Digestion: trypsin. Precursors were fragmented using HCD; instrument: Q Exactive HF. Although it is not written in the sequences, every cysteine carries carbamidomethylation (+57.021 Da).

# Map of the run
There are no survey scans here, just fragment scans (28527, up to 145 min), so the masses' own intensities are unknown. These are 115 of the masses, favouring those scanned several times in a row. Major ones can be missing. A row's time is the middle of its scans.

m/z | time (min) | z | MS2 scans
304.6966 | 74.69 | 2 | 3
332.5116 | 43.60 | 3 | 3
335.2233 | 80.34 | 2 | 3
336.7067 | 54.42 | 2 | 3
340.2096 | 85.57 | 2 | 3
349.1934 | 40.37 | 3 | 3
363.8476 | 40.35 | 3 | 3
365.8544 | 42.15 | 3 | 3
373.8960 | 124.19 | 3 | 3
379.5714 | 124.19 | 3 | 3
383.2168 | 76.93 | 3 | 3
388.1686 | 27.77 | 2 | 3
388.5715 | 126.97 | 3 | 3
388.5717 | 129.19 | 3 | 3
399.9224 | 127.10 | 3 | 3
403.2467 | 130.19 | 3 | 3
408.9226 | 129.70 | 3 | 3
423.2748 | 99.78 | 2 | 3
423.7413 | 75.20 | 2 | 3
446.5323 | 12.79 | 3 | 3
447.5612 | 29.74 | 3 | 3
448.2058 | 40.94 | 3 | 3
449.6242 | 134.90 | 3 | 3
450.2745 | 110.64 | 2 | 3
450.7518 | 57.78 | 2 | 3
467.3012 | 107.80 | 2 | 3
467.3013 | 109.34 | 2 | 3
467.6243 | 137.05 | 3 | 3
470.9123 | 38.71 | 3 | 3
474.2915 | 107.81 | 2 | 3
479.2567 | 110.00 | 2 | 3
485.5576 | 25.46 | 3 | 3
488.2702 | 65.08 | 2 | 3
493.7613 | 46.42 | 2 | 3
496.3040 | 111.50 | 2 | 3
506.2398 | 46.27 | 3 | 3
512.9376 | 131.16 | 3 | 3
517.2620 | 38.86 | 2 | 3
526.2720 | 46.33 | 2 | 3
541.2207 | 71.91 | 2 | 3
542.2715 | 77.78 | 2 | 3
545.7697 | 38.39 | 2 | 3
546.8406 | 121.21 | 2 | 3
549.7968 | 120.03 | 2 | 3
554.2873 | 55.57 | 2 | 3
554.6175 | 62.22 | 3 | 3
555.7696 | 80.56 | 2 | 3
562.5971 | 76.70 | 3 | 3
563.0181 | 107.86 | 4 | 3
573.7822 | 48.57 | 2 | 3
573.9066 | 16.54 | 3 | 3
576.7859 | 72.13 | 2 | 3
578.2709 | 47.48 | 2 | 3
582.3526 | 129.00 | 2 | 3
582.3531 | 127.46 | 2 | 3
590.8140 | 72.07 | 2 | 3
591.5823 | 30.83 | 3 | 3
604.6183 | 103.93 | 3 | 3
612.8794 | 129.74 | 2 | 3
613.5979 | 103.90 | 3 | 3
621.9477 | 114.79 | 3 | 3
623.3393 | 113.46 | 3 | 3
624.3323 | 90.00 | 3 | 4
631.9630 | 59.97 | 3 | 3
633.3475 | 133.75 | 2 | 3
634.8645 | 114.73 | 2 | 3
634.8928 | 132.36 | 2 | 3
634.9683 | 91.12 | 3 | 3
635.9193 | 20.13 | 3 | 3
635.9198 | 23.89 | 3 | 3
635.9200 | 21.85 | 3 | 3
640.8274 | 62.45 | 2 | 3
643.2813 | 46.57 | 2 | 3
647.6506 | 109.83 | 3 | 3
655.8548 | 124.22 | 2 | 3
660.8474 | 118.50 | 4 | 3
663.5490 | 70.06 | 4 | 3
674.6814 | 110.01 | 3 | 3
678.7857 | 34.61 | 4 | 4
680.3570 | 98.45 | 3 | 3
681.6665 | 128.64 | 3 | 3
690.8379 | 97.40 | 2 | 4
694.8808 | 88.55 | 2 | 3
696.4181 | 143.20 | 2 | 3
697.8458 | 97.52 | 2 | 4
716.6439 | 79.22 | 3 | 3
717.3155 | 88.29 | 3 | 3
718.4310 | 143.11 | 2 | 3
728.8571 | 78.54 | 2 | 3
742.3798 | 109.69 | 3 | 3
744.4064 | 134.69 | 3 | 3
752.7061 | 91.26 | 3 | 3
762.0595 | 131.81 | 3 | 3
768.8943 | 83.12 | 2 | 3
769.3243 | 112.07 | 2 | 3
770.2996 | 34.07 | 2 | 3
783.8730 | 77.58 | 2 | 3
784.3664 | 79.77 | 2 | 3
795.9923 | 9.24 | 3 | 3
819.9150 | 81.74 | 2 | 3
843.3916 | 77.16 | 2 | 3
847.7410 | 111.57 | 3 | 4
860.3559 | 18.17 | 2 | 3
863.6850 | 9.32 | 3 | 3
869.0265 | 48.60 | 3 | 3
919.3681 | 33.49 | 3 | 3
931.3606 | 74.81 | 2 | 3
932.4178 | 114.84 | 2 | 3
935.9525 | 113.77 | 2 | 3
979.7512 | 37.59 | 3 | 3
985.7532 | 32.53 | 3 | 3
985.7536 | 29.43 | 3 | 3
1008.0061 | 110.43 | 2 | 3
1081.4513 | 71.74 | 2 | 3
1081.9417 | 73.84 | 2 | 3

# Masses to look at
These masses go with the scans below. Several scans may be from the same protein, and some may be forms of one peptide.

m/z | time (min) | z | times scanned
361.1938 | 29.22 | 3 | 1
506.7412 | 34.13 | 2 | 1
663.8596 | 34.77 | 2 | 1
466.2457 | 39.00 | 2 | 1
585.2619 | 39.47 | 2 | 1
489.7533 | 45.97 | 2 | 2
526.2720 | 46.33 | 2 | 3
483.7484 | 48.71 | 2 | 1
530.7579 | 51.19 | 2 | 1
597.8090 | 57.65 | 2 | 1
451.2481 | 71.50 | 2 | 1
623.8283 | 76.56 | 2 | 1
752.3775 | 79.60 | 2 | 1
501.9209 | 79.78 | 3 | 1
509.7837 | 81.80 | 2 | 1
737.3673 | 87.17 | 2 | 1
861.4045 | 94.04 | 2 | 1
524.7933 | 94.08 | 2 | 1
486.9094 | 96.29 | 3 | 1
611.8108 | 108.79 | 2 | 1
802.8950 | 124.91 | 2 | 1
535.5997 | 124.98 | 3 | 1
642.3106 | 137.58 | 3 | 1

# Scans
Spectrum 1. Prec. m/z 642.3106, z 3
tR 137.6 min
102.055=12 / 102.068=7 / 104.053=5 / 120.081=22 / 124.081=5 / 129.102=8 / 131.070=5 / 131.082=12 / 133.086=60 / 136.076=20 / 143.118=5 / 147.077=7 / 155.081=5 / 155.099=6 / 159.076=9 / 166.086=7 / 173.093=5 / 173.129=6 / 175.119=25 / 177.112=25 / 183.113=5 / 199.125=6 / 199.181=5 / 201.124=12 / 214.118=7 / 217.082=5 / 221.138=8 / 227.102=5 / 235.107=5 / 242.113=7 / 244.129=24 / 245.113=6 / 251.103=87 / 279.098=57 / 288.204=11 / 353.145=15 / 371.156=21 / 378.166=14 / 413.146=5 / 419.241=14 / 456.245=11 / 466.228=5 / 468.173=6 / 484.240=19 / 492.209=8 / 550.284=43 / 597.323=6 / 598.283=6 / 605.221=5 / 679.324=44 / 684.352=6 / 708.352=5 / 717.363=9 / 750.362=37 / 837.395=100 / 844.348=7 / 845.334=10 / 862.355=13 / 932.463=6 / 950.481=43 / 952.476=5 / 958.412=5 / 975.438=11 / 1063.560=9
Matched peaks: y1+ at 175.119 | y2+ at 288.204 | y3+ at 419.241 | y4+ at 550.284 | y5+ at 679.324 | y6+ at 750.362 | y7+ at 837.395 | y8+ at 950.481 | y9+ at 1063.560 | y13++ at 717.363 | b2+ at 279.098 | b3+ at 378.166 | b4+ at 492.209 | b8+ at 862.355 | b9+ at 975.438 | y8-H2O+ at 932.463 | y13-H2O++ at 708.352 | b8-H2O+ at 844.348 | b8-NH3+ at 845.334 | b9-NH3+ at 958.412 | a2+ at 251.103 | SA-CO internal at 131.082 | PG internal at 155.081 | SA internal at 159.076 | LS-CO internal at 173.129 | LS-H2O internal at 183.113 | LS internal at 201.124 | VN internal at 214.118 | SE internal at 217.082 | PGS internal at 242.113 | PGSE internal at 371.156 | PGSEI internal at 484.240 | PGSEIL internal at 597.323 | imm E at 102.055 | imm M at 104.053 | imm Y at 136.076
Best match: DYVNPGSEILSAEMMLR (secure, 99%)

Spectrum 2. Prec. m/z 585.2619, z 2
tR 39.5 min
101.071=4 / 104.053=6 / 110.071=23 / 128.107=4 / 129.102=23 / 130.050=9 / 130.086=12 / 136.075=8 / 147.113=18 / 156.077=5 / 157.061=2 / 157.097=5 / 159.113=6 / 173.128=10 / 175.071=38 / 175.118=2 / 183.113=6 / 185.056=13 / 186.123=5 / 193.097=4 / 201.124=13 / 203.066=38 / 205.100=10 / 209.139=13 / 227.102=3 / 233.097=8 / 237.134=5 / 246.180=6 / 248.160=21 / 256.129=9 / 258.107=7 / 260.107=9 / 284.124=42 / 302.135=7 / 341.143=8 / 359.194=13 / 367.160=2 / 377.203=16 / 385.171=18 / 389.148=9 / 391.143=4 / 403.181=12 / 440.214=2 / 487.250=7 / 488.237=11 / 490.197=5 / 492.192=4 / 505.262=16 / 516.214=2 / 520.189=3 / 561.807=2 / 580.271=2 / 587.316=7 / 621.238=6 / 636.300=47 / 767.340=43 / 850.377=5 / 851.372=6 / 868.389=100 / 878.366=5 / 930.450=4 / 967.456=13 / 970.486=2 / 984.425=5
Matched peaks: y1+ at 147.113 | y2+ at 248.160 | y3+ at 377.203 | y4+ at 505.262 | y5+ at 636.300 | y6+ at 767.340 | y7+ at 868.389 | y8+ at 967.456 | b2+ at 203.066 | b3+ at 302.135 | b4+ at 403.181 | y1-H2O+ at 129.102 | y1-NH3+ at 130.086 | y3-H2O+ at 359.194 | y4-H2O+ at 487.250 | y4-NH3+ at 488.237 | y7-H2O+ at 850.377 | b2-H2O+ at 185.056 | b3-H2O+ at 284.124 | b4-H2O+ at 385.171 | b5-H2O+ at 516.214 | a2+ at 175.071 | VT-CO internal at 173.128 | VT-H2O internal at 183.113 | VT internal at 201.124 | TM-CO internal at 205.100 | TM internal at 233.097 | QE internal at 258.107 | MQ internal at 260.107 | MQE internal at 389.148 | MMQ internal at 391.143 | MQET internal at 490.197 | TMMQ internal at 492.192 | MMQE internal at 520.189 | imm Q at 101.071 | imm M at 104.053
Best match: DSVTMMQETK (secure, 99%)

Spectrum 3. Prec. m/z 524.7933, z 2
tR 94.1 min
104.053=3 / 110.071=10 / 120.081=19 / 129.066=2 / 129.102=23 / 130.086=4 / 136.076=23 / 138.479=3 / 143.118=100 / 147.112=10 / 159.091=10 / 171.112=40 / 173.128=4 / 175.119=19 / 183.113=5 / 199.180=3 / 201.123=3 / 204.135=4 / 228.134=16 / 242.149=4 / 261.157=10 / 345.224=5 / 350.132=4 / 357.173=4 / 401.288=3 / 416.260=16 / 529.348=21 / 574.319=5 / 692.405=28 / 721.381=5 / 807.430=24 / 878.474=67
Matched peaks: y1+ at 175.119 | y3+ at 345.224 | y4+ at 416.260 | y5+ at 529.348 | y6+ at 692.405 | y7+ at 807.430 | y8+ at 878.474 | b2+ at 171.112 | b3+ at 242.149 | b4+ at 357.173 | a2+ at 143.118 | AG internal at 129.066 | ADY internal at 350.132 | imm Y at 136.076
Best match: AVADYIAGLR (secure, 99%)

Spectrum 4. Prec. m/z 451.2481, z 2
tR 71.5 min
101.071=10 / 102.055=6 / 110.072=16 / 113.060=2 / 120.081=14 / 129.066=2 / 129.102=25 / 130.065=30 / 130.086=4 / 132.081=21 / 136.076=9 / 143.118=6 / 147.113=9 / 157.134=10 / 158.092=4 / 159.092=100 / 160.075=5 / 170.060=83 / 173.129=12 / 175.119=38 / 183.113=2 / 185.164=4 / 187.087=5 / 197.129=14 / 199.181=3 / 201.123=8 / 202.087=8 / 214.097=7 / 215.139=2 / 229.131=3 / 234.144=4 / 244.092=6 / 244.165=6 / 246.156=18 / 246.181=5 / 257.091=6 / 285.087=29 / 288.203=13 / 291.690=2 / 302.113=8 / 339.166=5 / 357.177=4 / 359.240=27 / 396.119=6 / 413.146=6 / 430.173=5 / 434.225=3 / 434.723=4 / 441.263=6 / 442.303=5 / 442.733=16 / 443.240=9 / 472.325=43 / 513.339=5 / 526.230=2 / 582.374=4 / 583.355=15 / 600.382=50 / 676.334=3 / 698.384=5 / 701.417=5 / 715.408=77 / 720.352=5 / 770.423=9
Matched peaks: y1+ at 175.119 | y2+ at 246.156 | y3+ at 359.240 | y4+ at 472.325 | y5+ at 600.382 | y6+ at 715.408 | b2+ at 302.113 | b3+ at 430.173 | y1-NH3+ at 158.092 | y2-NH3+ at 229.131 | y5-NH3+ at 583.355 | y6-NH3+ at 698.384 | b3-NH3+ at 413.146 | b4-NH3+ at 526.230 | precursor-NH3++ at 442.733 | DQ internal at 244.092 | DQL internal at 357.177 | imm Q at 101.071 | imm W at 159.092
Best match: WDQLLAR (secure, 99%)

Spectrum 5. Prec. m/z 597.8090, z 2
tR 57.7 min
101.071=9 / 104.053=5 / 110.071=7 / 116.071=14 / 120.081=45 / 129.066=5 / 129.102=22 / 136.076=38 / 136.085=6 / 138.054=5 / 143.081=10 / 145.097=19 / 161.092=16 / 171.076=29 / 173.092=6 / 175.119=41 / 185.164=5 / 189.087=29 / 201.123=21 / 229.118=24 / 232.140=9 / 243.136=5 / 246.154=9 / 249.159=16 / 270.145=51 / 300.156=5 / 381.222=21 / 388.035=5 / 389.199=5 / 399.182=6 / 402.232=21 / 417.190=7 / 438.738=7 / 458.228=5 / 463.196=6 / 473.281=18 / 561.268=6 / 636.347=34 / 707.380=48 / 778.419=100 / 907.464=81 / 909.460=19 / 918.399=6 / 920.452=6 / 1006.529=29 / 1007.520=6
Matched peaks: y1+ at 175.119 | y2+ at 246.154 | y4+ at 473.281 | y5+ at 636.347 | y6+ at 707.380 | y7+ at 778.419 | y8+ at 907.464 | y9+ at 1006.529 | b2+ at 189.087 | b2-H2O+ at 171.076 | b3-H2O+ at 270.145 | b4-H2O+ at 399.182 | a2+ at 161.092 | AA internal at 143.081 | TV internal at 201.123 | VE internal at 229.118 | VEA internal at 300.156 | imm Y at 136.076
Best match: STVEAAYNIAR (secure, 99%)

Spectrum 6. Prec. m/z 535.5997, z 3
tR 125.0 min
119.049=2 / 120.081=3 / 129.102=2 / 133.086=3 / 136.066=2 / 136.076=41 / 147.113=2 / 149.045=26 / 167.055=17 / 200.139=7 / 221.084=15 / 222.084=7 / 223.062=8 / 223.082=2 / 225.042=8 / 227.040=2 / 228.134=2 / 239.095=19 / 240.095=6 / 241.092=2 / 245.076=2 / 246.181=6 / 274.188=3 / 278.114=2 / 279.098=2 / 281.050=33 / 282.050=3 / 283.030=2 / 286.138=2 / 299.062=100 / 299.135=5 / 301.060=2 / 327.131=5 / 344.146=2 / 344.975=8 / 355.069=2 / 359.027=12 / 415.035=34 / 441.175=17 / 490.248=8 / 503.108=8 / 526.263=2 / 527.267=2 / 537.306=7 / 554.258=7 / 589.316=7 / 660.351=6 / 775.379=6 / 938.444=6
Matched peaks: y1+ at 147.113 | y2+ at 246.181 | y4+ at 490.248 | y5+ at 589.316 | y6+ at 660.351 | y7+ at 775.379 | y8+ at 938.444 | y9++ at 526.263 | b2+ at 327.131 | b3+ at 441.175 | b4+ at 554.258 | y1-H2O+ at 129.102 | a2+ at 299.135 | DAV internal at 286.138 | VDE internal at 344.146 | imm Y at 136.076
Best match: YYNIIYDAVDEVK (secure, 99%)

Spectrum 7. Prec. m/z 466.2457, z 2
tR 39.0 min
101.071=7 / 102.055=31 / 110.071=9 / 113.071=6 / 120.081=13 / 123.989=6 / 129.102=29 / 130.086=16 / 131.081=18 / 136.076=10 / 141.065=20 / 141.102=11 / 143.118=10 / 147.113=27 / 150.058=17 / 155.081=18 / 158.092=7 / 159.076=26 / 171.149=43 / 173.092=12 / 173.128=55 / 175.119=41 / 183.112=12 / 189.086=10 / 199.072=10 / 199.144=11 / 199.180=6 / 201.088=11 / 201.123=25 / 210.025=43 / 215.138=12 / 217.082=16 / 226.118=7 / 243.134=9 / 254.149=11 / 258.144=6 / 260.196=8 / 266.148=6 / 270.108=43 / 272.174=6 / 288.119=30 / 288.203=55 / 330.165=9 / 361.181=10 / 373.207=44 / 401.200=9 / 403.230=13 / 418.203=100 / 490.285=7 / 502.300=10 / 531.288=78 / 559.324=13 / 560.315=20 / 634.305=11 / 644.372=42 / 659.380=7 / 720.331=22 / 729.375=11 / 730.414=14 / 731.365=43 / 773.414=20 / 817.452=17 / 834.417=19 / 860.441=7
Matched peaks: y1+ at 175.119 | y3+ at 361.181 | y4+ at 418.203 | y5+ at 531.288 | y5++ at 266.148 | y6+ at 644.372 | y7+ at 773.414 | y8+ at 860.441 | b2+ at 159.076 | b3+ at 288.119 | b4+ at 401.200 | y1-NH3+ at 158.092 | b2-H2O+ at 141.065 | b3-H2O+ at 270.108 | a2+ at 131.081 | a4+ at 373.207 | SEL internal at 330.165 | imm E at 102.055
Best match: ASELLGGER (secure, 99%)

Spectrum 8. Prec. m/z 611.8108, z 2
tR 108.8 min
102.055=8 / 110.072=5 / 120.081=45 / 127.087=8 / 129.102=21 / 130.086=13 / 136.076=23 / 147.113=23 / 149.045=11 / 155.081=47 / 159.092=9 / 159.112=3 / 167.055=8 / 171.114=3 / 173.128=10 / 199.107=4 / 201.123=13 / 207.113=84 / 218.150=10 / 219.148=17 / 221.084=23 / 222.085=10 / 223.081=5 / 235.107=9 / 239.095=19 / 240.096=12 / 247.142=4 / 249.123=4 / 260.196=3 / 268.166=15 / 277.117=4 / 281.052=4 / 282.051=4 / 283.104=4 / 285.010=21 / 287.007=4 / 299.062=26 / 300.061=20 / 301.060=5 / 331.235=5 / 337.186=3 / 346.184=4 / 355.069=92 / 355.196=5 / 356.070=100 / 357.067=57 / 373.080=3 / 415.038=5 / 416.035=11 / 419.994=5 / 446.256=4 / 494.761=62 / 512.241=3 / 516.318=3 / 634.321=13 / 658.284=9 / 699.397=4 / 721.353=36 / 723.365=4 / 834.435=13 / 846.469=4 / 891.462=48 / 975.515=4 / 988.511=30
Matched peaks: y1+ at 147.113 | y2+ at 218.150 | y3+ at 331.235 | y4+ at 446.256 | y6+ at 634.321 | y7+ at 721.353 | y8+ at 834.435 | y9+ at 891.462 | y10+ at 988.511 | y10++ at 494.761 | b2+ at 235.107 | y1-H2O+ at 129.102 | y1-NH3+ at 130.086 | y2-NH3+ at 201.123 | a2+ at 207.113 | PGL internal at 268.166 | PGLS internal at 355.196 | imm F at 120.081
Best match: SFPGLSGMDLAK (secure, 99%)

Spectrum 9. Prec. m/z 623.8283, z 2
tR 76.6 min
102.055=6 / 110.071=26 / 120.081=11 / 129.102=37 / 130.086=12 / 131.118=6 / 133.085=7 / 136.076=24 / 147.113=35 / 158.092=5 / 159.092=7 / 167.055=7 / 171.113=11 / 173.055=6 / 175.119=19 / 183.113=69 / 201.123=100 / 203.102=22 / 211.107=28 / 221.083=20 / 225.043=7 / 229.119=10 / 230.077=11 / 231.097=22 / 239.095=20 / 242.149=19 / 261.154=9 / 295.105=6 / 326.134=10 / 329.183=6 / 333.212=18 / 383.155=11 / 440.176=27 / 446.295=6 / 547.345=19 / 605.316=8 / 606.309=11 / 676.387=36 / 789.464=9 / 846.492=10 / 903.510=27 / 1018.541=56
Matched peaks: y1+ at 147.113 | y3+ at 333.212 | y4+ at 446.295 | y5+ at 547.345 | y6+ at 676.387 | y7+ at 789.464 | y8+ at 846.492 | y9+ at 903.510 | y10+ at 1018.541 | b2+ at 229.119 | y1-H2O+ at 129.102 | y1-NH3+ at 130.086 | b2-H2O+ at 211.107 | b3-H2O+ at 326.134 | b4-H2O+ at 383.155 | b5-H2O+ at 440.176 | a1+ at 102.055 | a2+ at 201.123 | GL internal at 171.113 | DG internal at 173.055 | ET-CO internal at 203.102 | DGG internal at 230.077 | ET internal at 231.097
Best match: EVDGGLETLSVK (secure, 99%)

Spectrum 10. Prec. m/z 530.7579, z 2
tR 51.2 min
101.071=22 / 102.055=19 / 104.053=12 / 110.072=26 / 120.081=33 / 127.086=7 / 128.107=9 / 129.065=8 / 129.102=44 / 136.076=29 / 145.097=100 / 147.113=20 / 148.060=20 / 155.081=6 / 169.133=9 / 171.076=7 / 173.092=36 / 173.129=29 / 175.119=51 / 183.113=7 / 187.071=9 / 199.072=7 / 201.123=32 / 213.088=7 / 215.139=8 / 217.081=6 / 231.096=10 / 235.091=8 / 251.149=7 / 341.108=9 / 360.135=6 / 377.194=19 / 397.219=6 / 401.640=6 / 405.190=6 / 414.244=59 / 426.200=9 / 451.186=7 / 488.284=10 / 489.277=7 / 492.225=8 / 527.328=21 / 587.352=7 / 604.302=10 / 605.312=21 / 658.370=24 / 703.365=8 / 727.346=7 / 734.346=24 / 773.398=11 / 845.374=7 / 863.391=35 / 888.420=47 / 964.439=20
Matched peaks: y1+ at 175.119 | y4+ at 414.244 | y5+ at 527.328 | y6+ at 658.370 | y7+ at 773.398 | y8+ at 888.420 | b2+ at 173.092 | y4-NH3+ at 397.219 | b2-H2O+ at 155.081 | a2+ at 145.097 | imm M at 104.053
Best match: TADDMLPAAR (secure, 98%)

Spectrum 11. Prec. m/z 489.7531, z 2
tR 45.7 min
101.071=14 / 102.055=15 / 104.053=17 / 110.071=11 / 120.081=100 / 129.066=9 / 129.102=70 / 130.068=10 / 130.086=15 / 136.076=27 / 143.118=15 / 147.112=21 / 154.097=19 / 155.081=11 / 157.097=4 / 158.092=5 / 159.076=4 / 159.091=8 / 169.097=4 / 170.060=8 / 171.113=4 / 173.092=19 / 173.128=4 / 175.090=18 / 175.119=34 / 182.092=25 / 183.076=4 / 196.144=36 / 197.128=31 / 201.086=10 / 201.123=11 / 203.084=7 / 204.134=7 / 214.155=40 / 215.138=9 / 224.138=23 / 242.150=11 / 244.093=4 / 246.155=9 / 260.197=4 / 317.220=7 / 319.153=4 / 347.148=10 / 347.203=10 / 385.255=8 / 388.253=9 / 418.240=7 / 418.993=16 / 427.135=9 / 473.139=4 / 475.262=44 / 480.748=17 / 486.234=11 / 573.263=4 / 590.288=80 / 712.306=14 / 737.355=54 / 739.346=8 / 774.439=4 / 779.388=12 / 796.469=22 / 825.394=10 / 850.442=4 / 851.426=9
Matched peaks: y1+ at 175.119 | y3+ at 347.203 | y4+ at 418.240 | y5+ at 475.262 | y6+ at 590.288 | y7+ at 737.355 | y8+ at 850.442 | b2+ at 242.150 | y1-NH3+ at 158.092 | y6-NH3+ at 573.263 | b2-H2O+ at 224.138 | b4-H2O+ at 486.234 | a1+ at 101.071 | a2+ at 214.155 | precursor-H2O++ at 480.748 | GA internal at 129.066 | AT-H2O internal at 155.081 | AT internal at 173.092 | N(deam)GA internal at 244.093 | imm F at 120.081
Best match: QLFN(deam)GAATR (secure, 99%)

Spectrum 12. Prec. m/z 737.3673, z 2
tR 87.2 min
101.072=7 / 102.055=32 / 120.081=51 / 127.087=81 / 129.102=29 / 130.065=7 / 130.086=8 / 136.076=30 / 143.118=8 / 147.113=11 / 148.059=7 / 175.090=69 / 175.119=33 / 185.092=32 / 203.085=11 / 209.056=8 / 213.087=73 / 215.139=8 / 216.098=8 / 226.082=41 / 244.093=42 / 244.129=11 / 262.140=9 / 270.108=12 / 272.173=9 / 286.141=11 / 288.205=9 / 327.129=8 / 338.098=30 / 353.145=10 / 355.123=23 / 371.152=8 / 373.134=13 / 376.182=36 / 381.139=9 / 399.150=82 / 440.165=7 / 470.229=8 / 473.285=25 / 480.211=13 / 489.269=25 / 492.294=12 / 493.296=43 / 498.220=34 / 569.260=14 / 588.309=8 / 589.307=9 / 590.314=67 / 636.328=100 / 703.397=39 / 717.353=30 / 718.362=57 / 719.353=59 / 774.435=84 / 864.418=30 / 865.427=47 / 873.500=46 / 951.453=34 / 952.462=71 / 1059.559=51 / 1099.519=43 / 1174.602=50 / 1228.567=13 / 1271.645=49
Matched peaks: y1+ at 147.113 | y2+ at 262.140 | y3+ at 376.182 | y4+ at 489.269 | y5+ at 590.314 | y6+ at 703.397 | y7+ at 774.435 | y8+ at 873.500 | y10+ at 1059.559 | y11+ at 1174.602 | y12+ at 1271.645 | y12++ at 636.328 | b2+ at 203.085 | y1-H2O+ at 129.102 | y1-NH3+ at 130.086 | y2-H2O+ at 244.129 | a2+ at 175.090 | PDG internal at 270.108 | GEV internal at 286.141 | PDGE internal at 399.150 | PDGEV internal at 498.220 | PDGEVA internal at 569.260 | imm E at 102.055
Best match: AMPDGEVALTLNDK (secure, 99%)
Likely also present: ENEFSFEDNAIR/2 at m/z 735.83, with y1+ at 175.119 | b2+ at 244.093 | y2+ at 288.205 | b3+ at 373.134 | y4+ at 473.285 | y5+ at 588.309 | y6+ at 717.353 | y7+ at 864.418 | y8+ at 951.453

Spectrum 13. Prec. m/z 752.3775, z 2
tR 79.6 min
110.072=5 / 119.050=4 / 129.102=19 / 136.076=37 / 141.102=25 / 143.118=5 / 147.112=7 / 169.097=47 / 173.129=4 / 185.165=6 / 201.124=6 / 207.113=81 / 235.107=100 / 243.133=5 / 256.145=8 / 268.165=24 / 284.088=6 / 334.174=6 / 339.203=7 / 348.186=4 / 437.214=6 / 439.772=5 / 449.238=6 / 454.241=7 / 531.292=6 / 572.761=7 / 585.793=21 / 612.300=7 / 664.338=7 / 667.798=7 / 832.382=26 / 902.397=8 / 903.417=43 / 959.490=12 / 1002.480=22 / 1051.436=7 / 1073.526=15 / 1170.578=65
Matched peaks: y1+ at 147.112 | y3+ at 348.186 | y4+ at 449.238 | y5+ at 612.300 | y7+ at 832.382 | y8+ at 903.417 | y9+ at 1002.480 | y10+ at 1073.526 | y11+ at 1170.578 | y11++ at 585.793 | b2+ at 235.107 | b3+ at 334.174 | y1-H2O+ at 129.102 | a2+ at 207.113 | PA-CO internal at 141.102 | PA internal at 169.097 | VPA internal at 268.165 | PAVA internal at 339.203 | imm Y at 136.076
Best match: AYVPAVAGYYTSNK (secure, 99%)

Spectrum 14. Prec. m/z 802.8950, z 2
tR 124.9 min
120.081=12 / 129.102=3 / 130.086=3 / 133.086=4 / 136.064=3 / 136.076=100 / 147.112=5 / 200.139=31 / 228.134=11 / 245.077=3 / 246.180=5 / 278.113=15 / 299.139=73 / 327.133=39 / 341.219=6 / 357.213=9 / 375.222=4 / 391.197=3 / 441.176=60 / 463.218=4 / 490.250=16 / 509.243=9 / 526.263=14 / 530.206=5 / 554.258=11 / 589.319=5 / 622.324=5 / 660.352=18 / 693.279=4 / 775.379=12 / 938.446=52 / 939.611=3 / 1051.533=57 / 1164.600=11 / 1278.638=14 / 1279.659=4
Same neutral mass as scan 6, at another charge and at about the same time. Shared peaks include that scan's y1+, y2+, y4+, y5+, y6+, y7+, y8+ and y9++.
Matched peaks: y1+ at 147.112 | y2+ at 246.180 | y3+ at 375.222 | y4+ at 490.250 | y5+ at 589.319 | y6+ at 660.352 | y7+ at 775.379 | y8+ at 938.446 | y9+ at 1051.533 | y9++ at 526.263 | y10+ at 1164.600 | y11+ at 1278.638 | b2+ at 327.133 | b3+ at 441.176 | b4+ at 554.258 | y1-H2O+ at 129.102 | y1-NH3+ at 130.086 | y3-H2O+ at 357.213 | a2+ at 299.139 | NI-CO internal at 200.139 | NI internal at 228.134 | DE internal at 245.077 | YN internal at 278.113 | NII internal at 341.219 | YNI internal at 391.197 | IYDA internal at 463.218 | imm Y at 136.076
Best match: YYNIIYDAVDEVK (secure, 99%)

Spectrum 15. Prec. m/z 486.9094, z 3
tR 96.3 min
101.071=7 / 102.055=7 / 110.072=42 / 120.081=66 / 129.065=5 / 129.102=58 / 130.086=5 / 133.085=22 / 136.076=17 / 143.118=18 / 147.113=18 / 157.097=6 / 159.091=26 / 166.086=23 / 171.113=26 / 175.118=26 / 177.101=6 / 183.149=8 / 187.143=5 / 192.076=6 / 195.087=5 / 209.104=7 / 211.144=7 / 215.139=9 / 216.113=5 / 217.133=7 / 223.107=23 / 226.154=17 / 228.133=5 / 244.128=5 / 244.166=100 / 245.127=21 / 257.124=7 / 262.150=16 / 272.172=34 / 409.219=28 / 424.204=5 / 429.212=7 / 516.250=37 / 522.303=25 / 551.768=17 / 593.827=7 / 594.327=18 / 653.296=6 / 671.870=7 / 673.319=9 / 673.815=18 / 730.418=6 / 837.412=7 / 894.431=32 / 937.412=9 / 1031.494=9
Matched peaks: y1+ at 175.118 | y2+ at 262.150 | y3+ at 409.219 | y4+ at 522.303 | y7+ at 837.412 | y8+ at 894.431 | y9+ at 1031.494 | y9++ at 516.250 | y10++ at 551.768 | y12++ at 673.319 | b2+ at 171.113 | b9+ at 937.412 | y2-NH3+ at 245.127 | a2+ at 143.118 | HG internal at 195.087 | AH internal at 209.104 | imm E at 102.055 | imm H at 110.072 | imm F at 120.081 | imm W at 159.091
Best match: LGWAHGDAEIFSR (secure, 99%)

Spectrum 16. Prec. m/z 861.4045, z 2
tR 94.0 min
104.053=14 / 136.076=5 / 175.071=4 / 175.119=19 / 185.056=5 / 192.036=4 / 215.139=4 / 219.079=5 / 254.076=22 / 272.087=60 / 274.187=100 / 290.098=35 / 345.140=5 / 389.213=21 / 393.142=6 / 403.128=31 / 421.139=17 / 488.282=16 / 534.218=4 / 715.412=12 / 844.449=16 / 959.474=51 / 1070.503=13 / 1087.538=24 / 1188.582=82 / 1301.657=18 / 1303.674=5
Matched peaks: y1+ at 175.119 | y2+ at 274.187 | y3+ at 389.213 | y4+ at 488.282 | y6+ at 715.412 | y7+ at 844.449 | y8+ at 959.474 | y9+ at 1087.538 | y10+ at 1188.582 | y11+ at 1301.657 | b3+ at 290.098 | b4+ at 421.139 | b5+ at 534.218 | y9-NH3+ at 1070.503 | b2-H2O+ at 185.056 | b3-H2O+ at 272.087 | b4-H2O+ at 403.128 | a2+ at 175.071 | a4+ at 393.142 | LT internal at 215.139 | SM internal at 219.079 | TQD internal at 345.140 | imm M at 104.053
Best match: DSSMLTQDENIVDVR (secure, 99%)

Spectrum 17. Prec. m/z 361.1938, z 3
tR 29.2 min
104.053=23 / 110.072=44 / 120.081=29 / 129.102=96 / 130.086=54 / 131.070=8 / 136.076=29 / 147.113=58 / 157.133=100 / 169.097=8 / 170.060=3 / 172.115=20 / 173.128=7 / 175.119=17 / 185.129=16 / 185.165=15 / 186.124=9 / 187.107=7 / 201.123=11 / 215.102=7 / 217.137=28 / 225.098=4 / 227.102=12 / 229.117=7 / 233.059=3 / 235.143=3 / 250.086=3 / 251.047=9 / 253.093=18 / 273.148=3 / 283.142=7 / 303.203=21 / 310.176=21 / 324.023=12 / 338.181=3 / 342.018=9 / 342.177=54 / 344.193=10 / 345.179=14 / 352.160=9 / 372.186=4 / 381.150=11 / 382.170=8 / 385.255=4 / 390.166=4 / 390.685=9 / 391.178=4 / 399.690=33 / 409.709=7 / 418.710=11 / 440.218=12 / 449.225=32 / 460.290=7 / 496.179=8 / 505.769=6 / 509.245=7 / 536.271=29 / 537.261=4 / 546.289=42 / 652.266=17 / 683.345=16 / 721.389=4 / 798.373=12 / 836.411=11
Matched peaks: y1+ at 147.113 | y3+ at 303.203 | y6+ at 546.289 | y7+ at 683.345 | y7++ at 342.177 | y8+ at 798.373 | y8++ at 399.690 | y9++ at 449.225 | y10++ at 505.769 | b2+ at 185.129 | y1-H2O+ at 129.102 | y1-NH3+ at 130.086 | y8-H2O++ at 390.685 | y8-NH3++ at 391.178 | y9-H2O++ at 440.218 | a2+ at 157.133 | VD-CO internal at 187.107 | VD internal at 215.102 | DH-CO internal at 225.098 | DH internal at 253.093 | VDH internal at 352.160 | DHGA internal at 381.150 | imm H at 110.072
Best match: ALVDHGADGVK (secure, 99%)

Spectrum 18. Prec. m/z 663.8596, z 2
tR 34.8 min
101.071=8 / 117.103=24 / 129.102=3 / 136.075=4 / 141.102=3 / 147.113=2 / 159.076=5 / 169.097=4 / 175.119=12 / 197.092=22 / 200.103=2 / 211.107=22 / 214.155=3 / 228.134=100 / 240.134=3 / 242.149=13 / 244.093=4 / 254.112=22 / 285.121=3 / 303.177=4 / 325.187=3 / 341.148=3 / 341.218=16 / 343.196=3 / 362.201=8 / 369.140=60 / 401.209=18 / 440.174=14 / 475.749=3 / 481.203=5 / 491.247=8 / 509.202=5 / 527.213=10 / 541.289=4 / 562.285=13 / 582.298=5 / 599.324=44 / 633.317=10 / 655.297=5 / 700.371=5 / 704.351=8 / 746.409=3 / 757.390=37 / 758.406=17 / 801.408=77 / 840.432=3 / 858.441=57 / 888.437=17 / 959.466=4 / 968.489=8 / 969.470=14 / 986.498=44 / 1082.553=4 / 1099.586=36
Matched peaks: y1+ at 175.119 | y2+ at 303.177 | y5+ at 599.324 | y6+ at 700.371 | y7+ at 757.390 | y8+ at 858.441 | y9+ at 986.498 | y10+ at 1099.586 | b2+ at 228.134 | b3+ at 341.218 | y5-NH3+ at 582.298 | y8-H2O+ at 840.432 | y9-H2O+ at 968.489 | y9-NH3+ at 969.470 | y10-NH3+ at 1082.553 | y10-H2O++ at 541.289 | b2-NH3+ at 211.107 | PA-CO internal at 141.102 | TG internal at 159.076 | PA internal at 169.097 | AQ internal at 200.103 | QI-CO internal at 214.155 | QI internal at 242.149 | IQT-H2O internal at 325.187 | IQT internal at 343.196 | imm Q at 101.071
Best match: VQIQTGTPAQQR (secure, 99%)

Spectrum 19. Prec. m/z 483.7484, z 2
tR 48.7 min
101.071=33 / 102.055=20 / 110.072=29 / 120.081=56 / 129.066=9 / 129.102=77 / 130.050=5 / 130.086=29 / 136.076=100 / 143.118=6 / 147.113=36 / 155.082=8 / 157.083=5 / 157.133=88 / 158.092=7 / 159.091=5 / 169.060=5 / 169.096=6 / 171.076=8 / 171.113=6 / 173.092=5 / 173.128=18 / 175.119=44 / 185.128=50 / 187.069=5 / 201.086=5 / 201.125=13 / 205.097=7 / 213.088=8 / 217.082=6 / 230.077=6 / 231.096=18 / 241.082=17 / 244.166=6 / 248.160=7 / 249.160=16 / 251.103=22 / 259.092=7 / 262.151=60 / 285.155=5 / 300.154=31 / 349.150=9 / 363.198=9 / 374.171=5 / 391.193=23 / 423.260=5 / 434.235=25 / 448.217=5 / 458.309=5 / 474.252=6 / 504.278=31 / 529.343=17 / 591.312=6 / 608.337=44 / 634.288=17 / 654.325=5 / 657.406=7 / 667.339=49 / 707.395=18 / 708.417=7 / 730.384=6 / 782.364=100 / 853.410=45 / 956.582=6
Matched peaks: y1+ at 175.119 | y2+ at 262.151 | y3+ at 391.193 | y4+ at 504.278 | y5+ at 667.339 | y6+ at 782.364 | y7+ at 853.410 | b2+ at 185.128 | b3+ at 300.154 | y1-NH3+ at 158.092 | y3-NH3+ at 374.171 | a2+ at 157.133 | AD internal at 187.069 | ES internal at 217.082 | imm E at 102.055 | imm Y at 136.076
Best match: LADYIESR (secure, 99%)

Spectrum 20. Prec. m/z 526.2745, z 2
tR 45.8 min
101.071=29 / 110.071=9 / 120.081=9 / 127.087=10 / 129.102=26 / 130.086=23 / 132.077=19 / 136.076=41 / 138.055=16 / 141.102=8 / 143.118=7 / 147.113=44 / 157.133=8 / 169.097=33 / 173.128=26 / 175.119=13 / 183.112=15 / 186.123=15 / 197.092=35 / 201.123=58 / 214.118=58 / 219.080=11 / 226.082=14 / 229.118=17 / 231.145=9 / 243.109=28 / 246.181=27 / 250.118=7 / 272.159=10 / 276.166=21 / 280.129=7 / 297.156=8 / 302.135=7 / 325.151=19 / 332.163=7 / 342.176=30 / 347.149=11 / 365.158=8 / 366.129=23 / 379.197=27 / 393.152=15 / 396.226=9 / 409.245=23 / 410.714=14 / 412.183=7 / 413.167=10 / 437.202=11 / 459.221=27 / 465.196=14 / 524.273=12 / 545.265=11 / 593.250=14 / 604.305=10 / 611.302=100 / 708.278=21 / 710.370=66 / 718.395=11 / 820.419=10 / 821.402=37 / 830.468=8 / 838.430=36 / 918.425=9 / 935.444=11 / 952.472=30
Matched peaks: y1+ at 147.113 | y2+ at 246.181 | y3+ at 409.245 | y4+ at 524.273 | y5+ at 611.302 | y6+ at 710.370 | y7+ at 838.430 | y8+ at 952.472 | b2+ at 214.118 | b3+ at 342.176 | y1-H2O+ at 129.102 | y1-NH3+ at 130.086 | y7-H2O+ at 820.419 | y7-NH3+ at 821.402 | y7-H2O++ at 410.714 | y8-NH3+ at 935.444 | b2-NH3+ at 197.092 | b3-NH3+ at 325.151 | a2+ at 186.123 | NQ internal at 243.109 | VSD internal at 302.135 | SDY internal at 366.129 | VSDY internal at 465.196 | imm Q at 101.071 | imm Y at 136.076
Best match: VNQVSDYVK (secure, 99%)

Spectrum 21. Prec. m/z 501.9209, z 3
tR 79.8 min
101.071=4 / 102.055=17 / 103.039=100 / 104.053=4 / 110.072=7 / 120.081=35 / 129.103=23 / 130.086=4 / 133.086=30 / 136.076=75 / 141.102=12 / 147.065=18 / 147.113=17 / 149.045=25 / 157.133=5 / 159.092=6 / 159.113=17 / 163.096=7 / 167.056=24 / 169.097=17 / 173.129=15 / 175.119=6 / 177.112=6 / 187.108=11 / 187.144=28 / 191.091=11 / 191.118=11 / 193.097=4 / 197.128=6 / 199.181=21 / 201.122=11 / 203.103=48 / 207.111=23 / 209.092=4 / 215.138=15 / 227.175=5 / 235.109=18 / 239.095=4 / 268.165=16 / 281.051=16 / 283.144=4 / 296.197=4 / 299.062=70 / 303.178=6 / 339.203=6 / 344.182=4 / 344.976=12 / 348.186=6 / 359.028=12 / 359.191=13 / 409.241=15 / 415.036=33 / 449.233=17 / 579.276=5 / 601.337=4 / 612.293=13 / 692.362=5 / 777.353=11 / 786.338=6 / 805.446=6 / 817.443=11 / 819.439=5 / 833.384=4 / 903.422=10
The same neutral mass as scan 13, at another charge and at about the same time. Recurring here: scan 13's b2+, y1+, y3+, y4+, y5+ and y8+.
Matched peaks: y1+ at 147.113 | y3+ at 348.186 | y4+ at 449.233 | y5+ at 612.293 | y8+ at 903.422 | b2+ at 235.109 | b6+ at 601.337 | y1-H2O+ at 129.103 | y1-NH3+ at 130.086 | a2+ at 207.111 | imm Y at 136.076
Best match: AYVPAVAGYYTSNK (probable, 90%)

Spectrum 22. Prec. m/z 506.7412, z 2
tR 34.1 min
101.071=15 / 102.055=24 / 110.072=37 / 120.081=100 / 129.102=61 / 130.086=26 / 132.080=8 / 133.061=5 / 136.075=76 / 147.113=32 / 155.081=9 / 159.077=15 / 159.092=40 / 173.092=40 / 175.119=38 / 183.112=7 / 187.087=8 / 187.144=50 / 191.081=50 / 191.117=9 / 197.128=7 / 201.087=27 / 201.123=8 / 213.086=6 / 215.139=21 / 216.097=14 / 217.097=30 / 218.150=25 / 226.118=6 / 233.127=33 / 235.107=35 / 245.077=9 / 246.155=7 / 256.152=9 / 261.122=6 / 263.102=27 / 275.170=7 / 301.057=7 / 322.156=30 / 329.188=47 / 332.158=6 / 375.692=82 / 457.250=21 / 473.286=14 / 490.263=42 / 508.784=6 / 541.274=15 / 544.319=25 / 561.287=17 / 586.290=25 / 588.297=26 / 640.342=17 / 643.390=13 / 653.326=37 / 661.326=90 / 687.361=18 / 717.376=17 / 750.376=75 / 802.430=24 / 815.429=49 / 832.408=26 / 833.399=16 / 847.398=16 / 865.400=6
Matched peaks: y1+ at 147.113 | y2+ at 218.150 | y3+ at 275.170 | y5+ at 490.263 | y6+ at 653.326 | y7+ at 750.376 | y7++ at 375.692 | y8+ at 865.400 | b2+ at 263.102 | y1-H2O+ at 129.102 | y1-NH3+ at 130.086 | y2-NH3+ at 201.123 | y8-H2O+ at 847.398 | a2+ at 235.107 | a3+ at 332.158 | imm Q at 101.071 | imm F at 120.081 | imm Y at 136.075
Best match: FDPYSQGAK (secure, 99%)

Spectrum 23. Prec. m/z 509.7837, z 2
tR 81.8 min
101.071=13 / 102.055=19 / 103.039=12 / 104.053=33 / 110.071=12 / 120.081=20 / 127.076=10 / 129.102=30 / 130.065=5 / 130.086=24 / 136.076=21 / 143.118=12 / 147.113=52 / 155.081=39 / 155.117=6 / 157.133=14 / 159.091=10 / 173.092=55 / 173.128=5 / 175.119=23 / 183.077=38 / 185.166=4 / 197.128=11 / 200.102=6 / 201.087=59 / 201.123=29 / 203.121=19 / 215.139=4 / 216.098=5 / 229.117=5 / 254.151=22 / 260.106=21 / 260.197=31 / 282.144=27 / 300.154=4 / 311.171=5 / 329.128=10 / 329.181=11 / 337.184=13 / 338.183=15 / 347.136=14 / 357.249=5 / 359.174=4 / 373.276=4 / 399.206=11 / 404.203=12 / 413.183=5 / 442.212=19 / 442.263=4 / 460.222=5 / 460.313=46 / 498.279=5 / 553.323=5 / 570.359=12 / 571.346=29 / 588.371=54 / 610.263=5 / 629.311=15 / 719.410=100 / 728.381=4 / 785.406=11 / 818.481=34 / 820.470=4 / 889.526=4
Matched peaks: y1+ at 147.113 | y2+ at 260.197 | y3+ at 373.276 | y4+ at 460.313 | y5+ at 588.371 | y6+ at 719.410 | y7+ at 818.481 | y8+ at 889.526 | b2+ at 201.087 | b3+ at 300.154 | y1-H2O+ at 129.102 | y1-NH3+ at 130.086 | y5-H2O+ at 570.359 | y5-NH3+ at 571.346 | b2-H2O+ at 183.077 | b3-H2O+ at 282.144 | b4-H2O+ at 413.183 | a1+ at 102.055 | a2+ at 173.092 | SI-CO internal at 173.128 | SI internal at 201.123 | QS internal at 216.098 | MQ internal at 260.106 | QSI-H2O internal at 311.171 | MQS-H2O internal at 329.128 | QSI internal at 329.181 | MQS internal at 347.136 | VMQ internal at 359.174 | QSIL internal at 442.263 | MQSI internal at 460.222 | imm Q at 101.071 | imm M at 104.053
Best match: EAVMQSILK (secure, 99%)

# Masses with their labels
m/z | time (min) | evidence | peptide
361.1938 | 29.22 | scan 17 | ALVDHGADGVK
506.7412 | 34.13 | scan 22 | FDPYSQGAK
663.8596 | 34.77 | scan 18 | VQIQTGTPAQQR
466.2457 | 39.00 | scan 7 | ASELLGGER
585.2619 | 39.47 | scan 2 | DSVTMMQETK
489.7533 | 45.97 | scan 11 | QLFN(deam)GAATR
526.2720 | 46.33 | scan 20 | VNQVSDYVK
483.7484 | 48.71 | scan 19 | LADYIESR
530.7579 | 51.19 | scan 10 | TADDMLPAAR
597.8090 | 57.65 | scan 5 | STVEAAYNIAR
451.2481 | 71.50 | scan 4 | WDQLLAR
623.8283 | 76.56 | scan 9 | EVDGGLETLSVK
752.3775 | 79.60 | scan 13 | AYVPAVAGYYTSNK
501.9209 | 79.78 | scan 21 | AYVPAVAGYYTSNK
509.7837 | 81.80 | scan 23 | EAVMQSILK
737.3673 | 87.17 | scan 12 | AMPDGEVALTLNDK
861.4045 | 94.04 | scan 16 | DSSMLTQDENIVDVR
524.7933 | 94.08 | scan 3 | AVADYIAGLR
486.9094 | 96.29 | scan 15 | LGWAHGDAEIFSR
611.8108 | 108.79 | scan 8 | SFPGLSGMDLAK
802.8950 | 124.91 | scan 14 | YYNIIYDAVDEVK
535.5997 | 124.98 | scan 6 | YYNIIYDAVDEVK
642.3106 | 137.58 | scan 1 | DYVNPGSEILSAEMMLR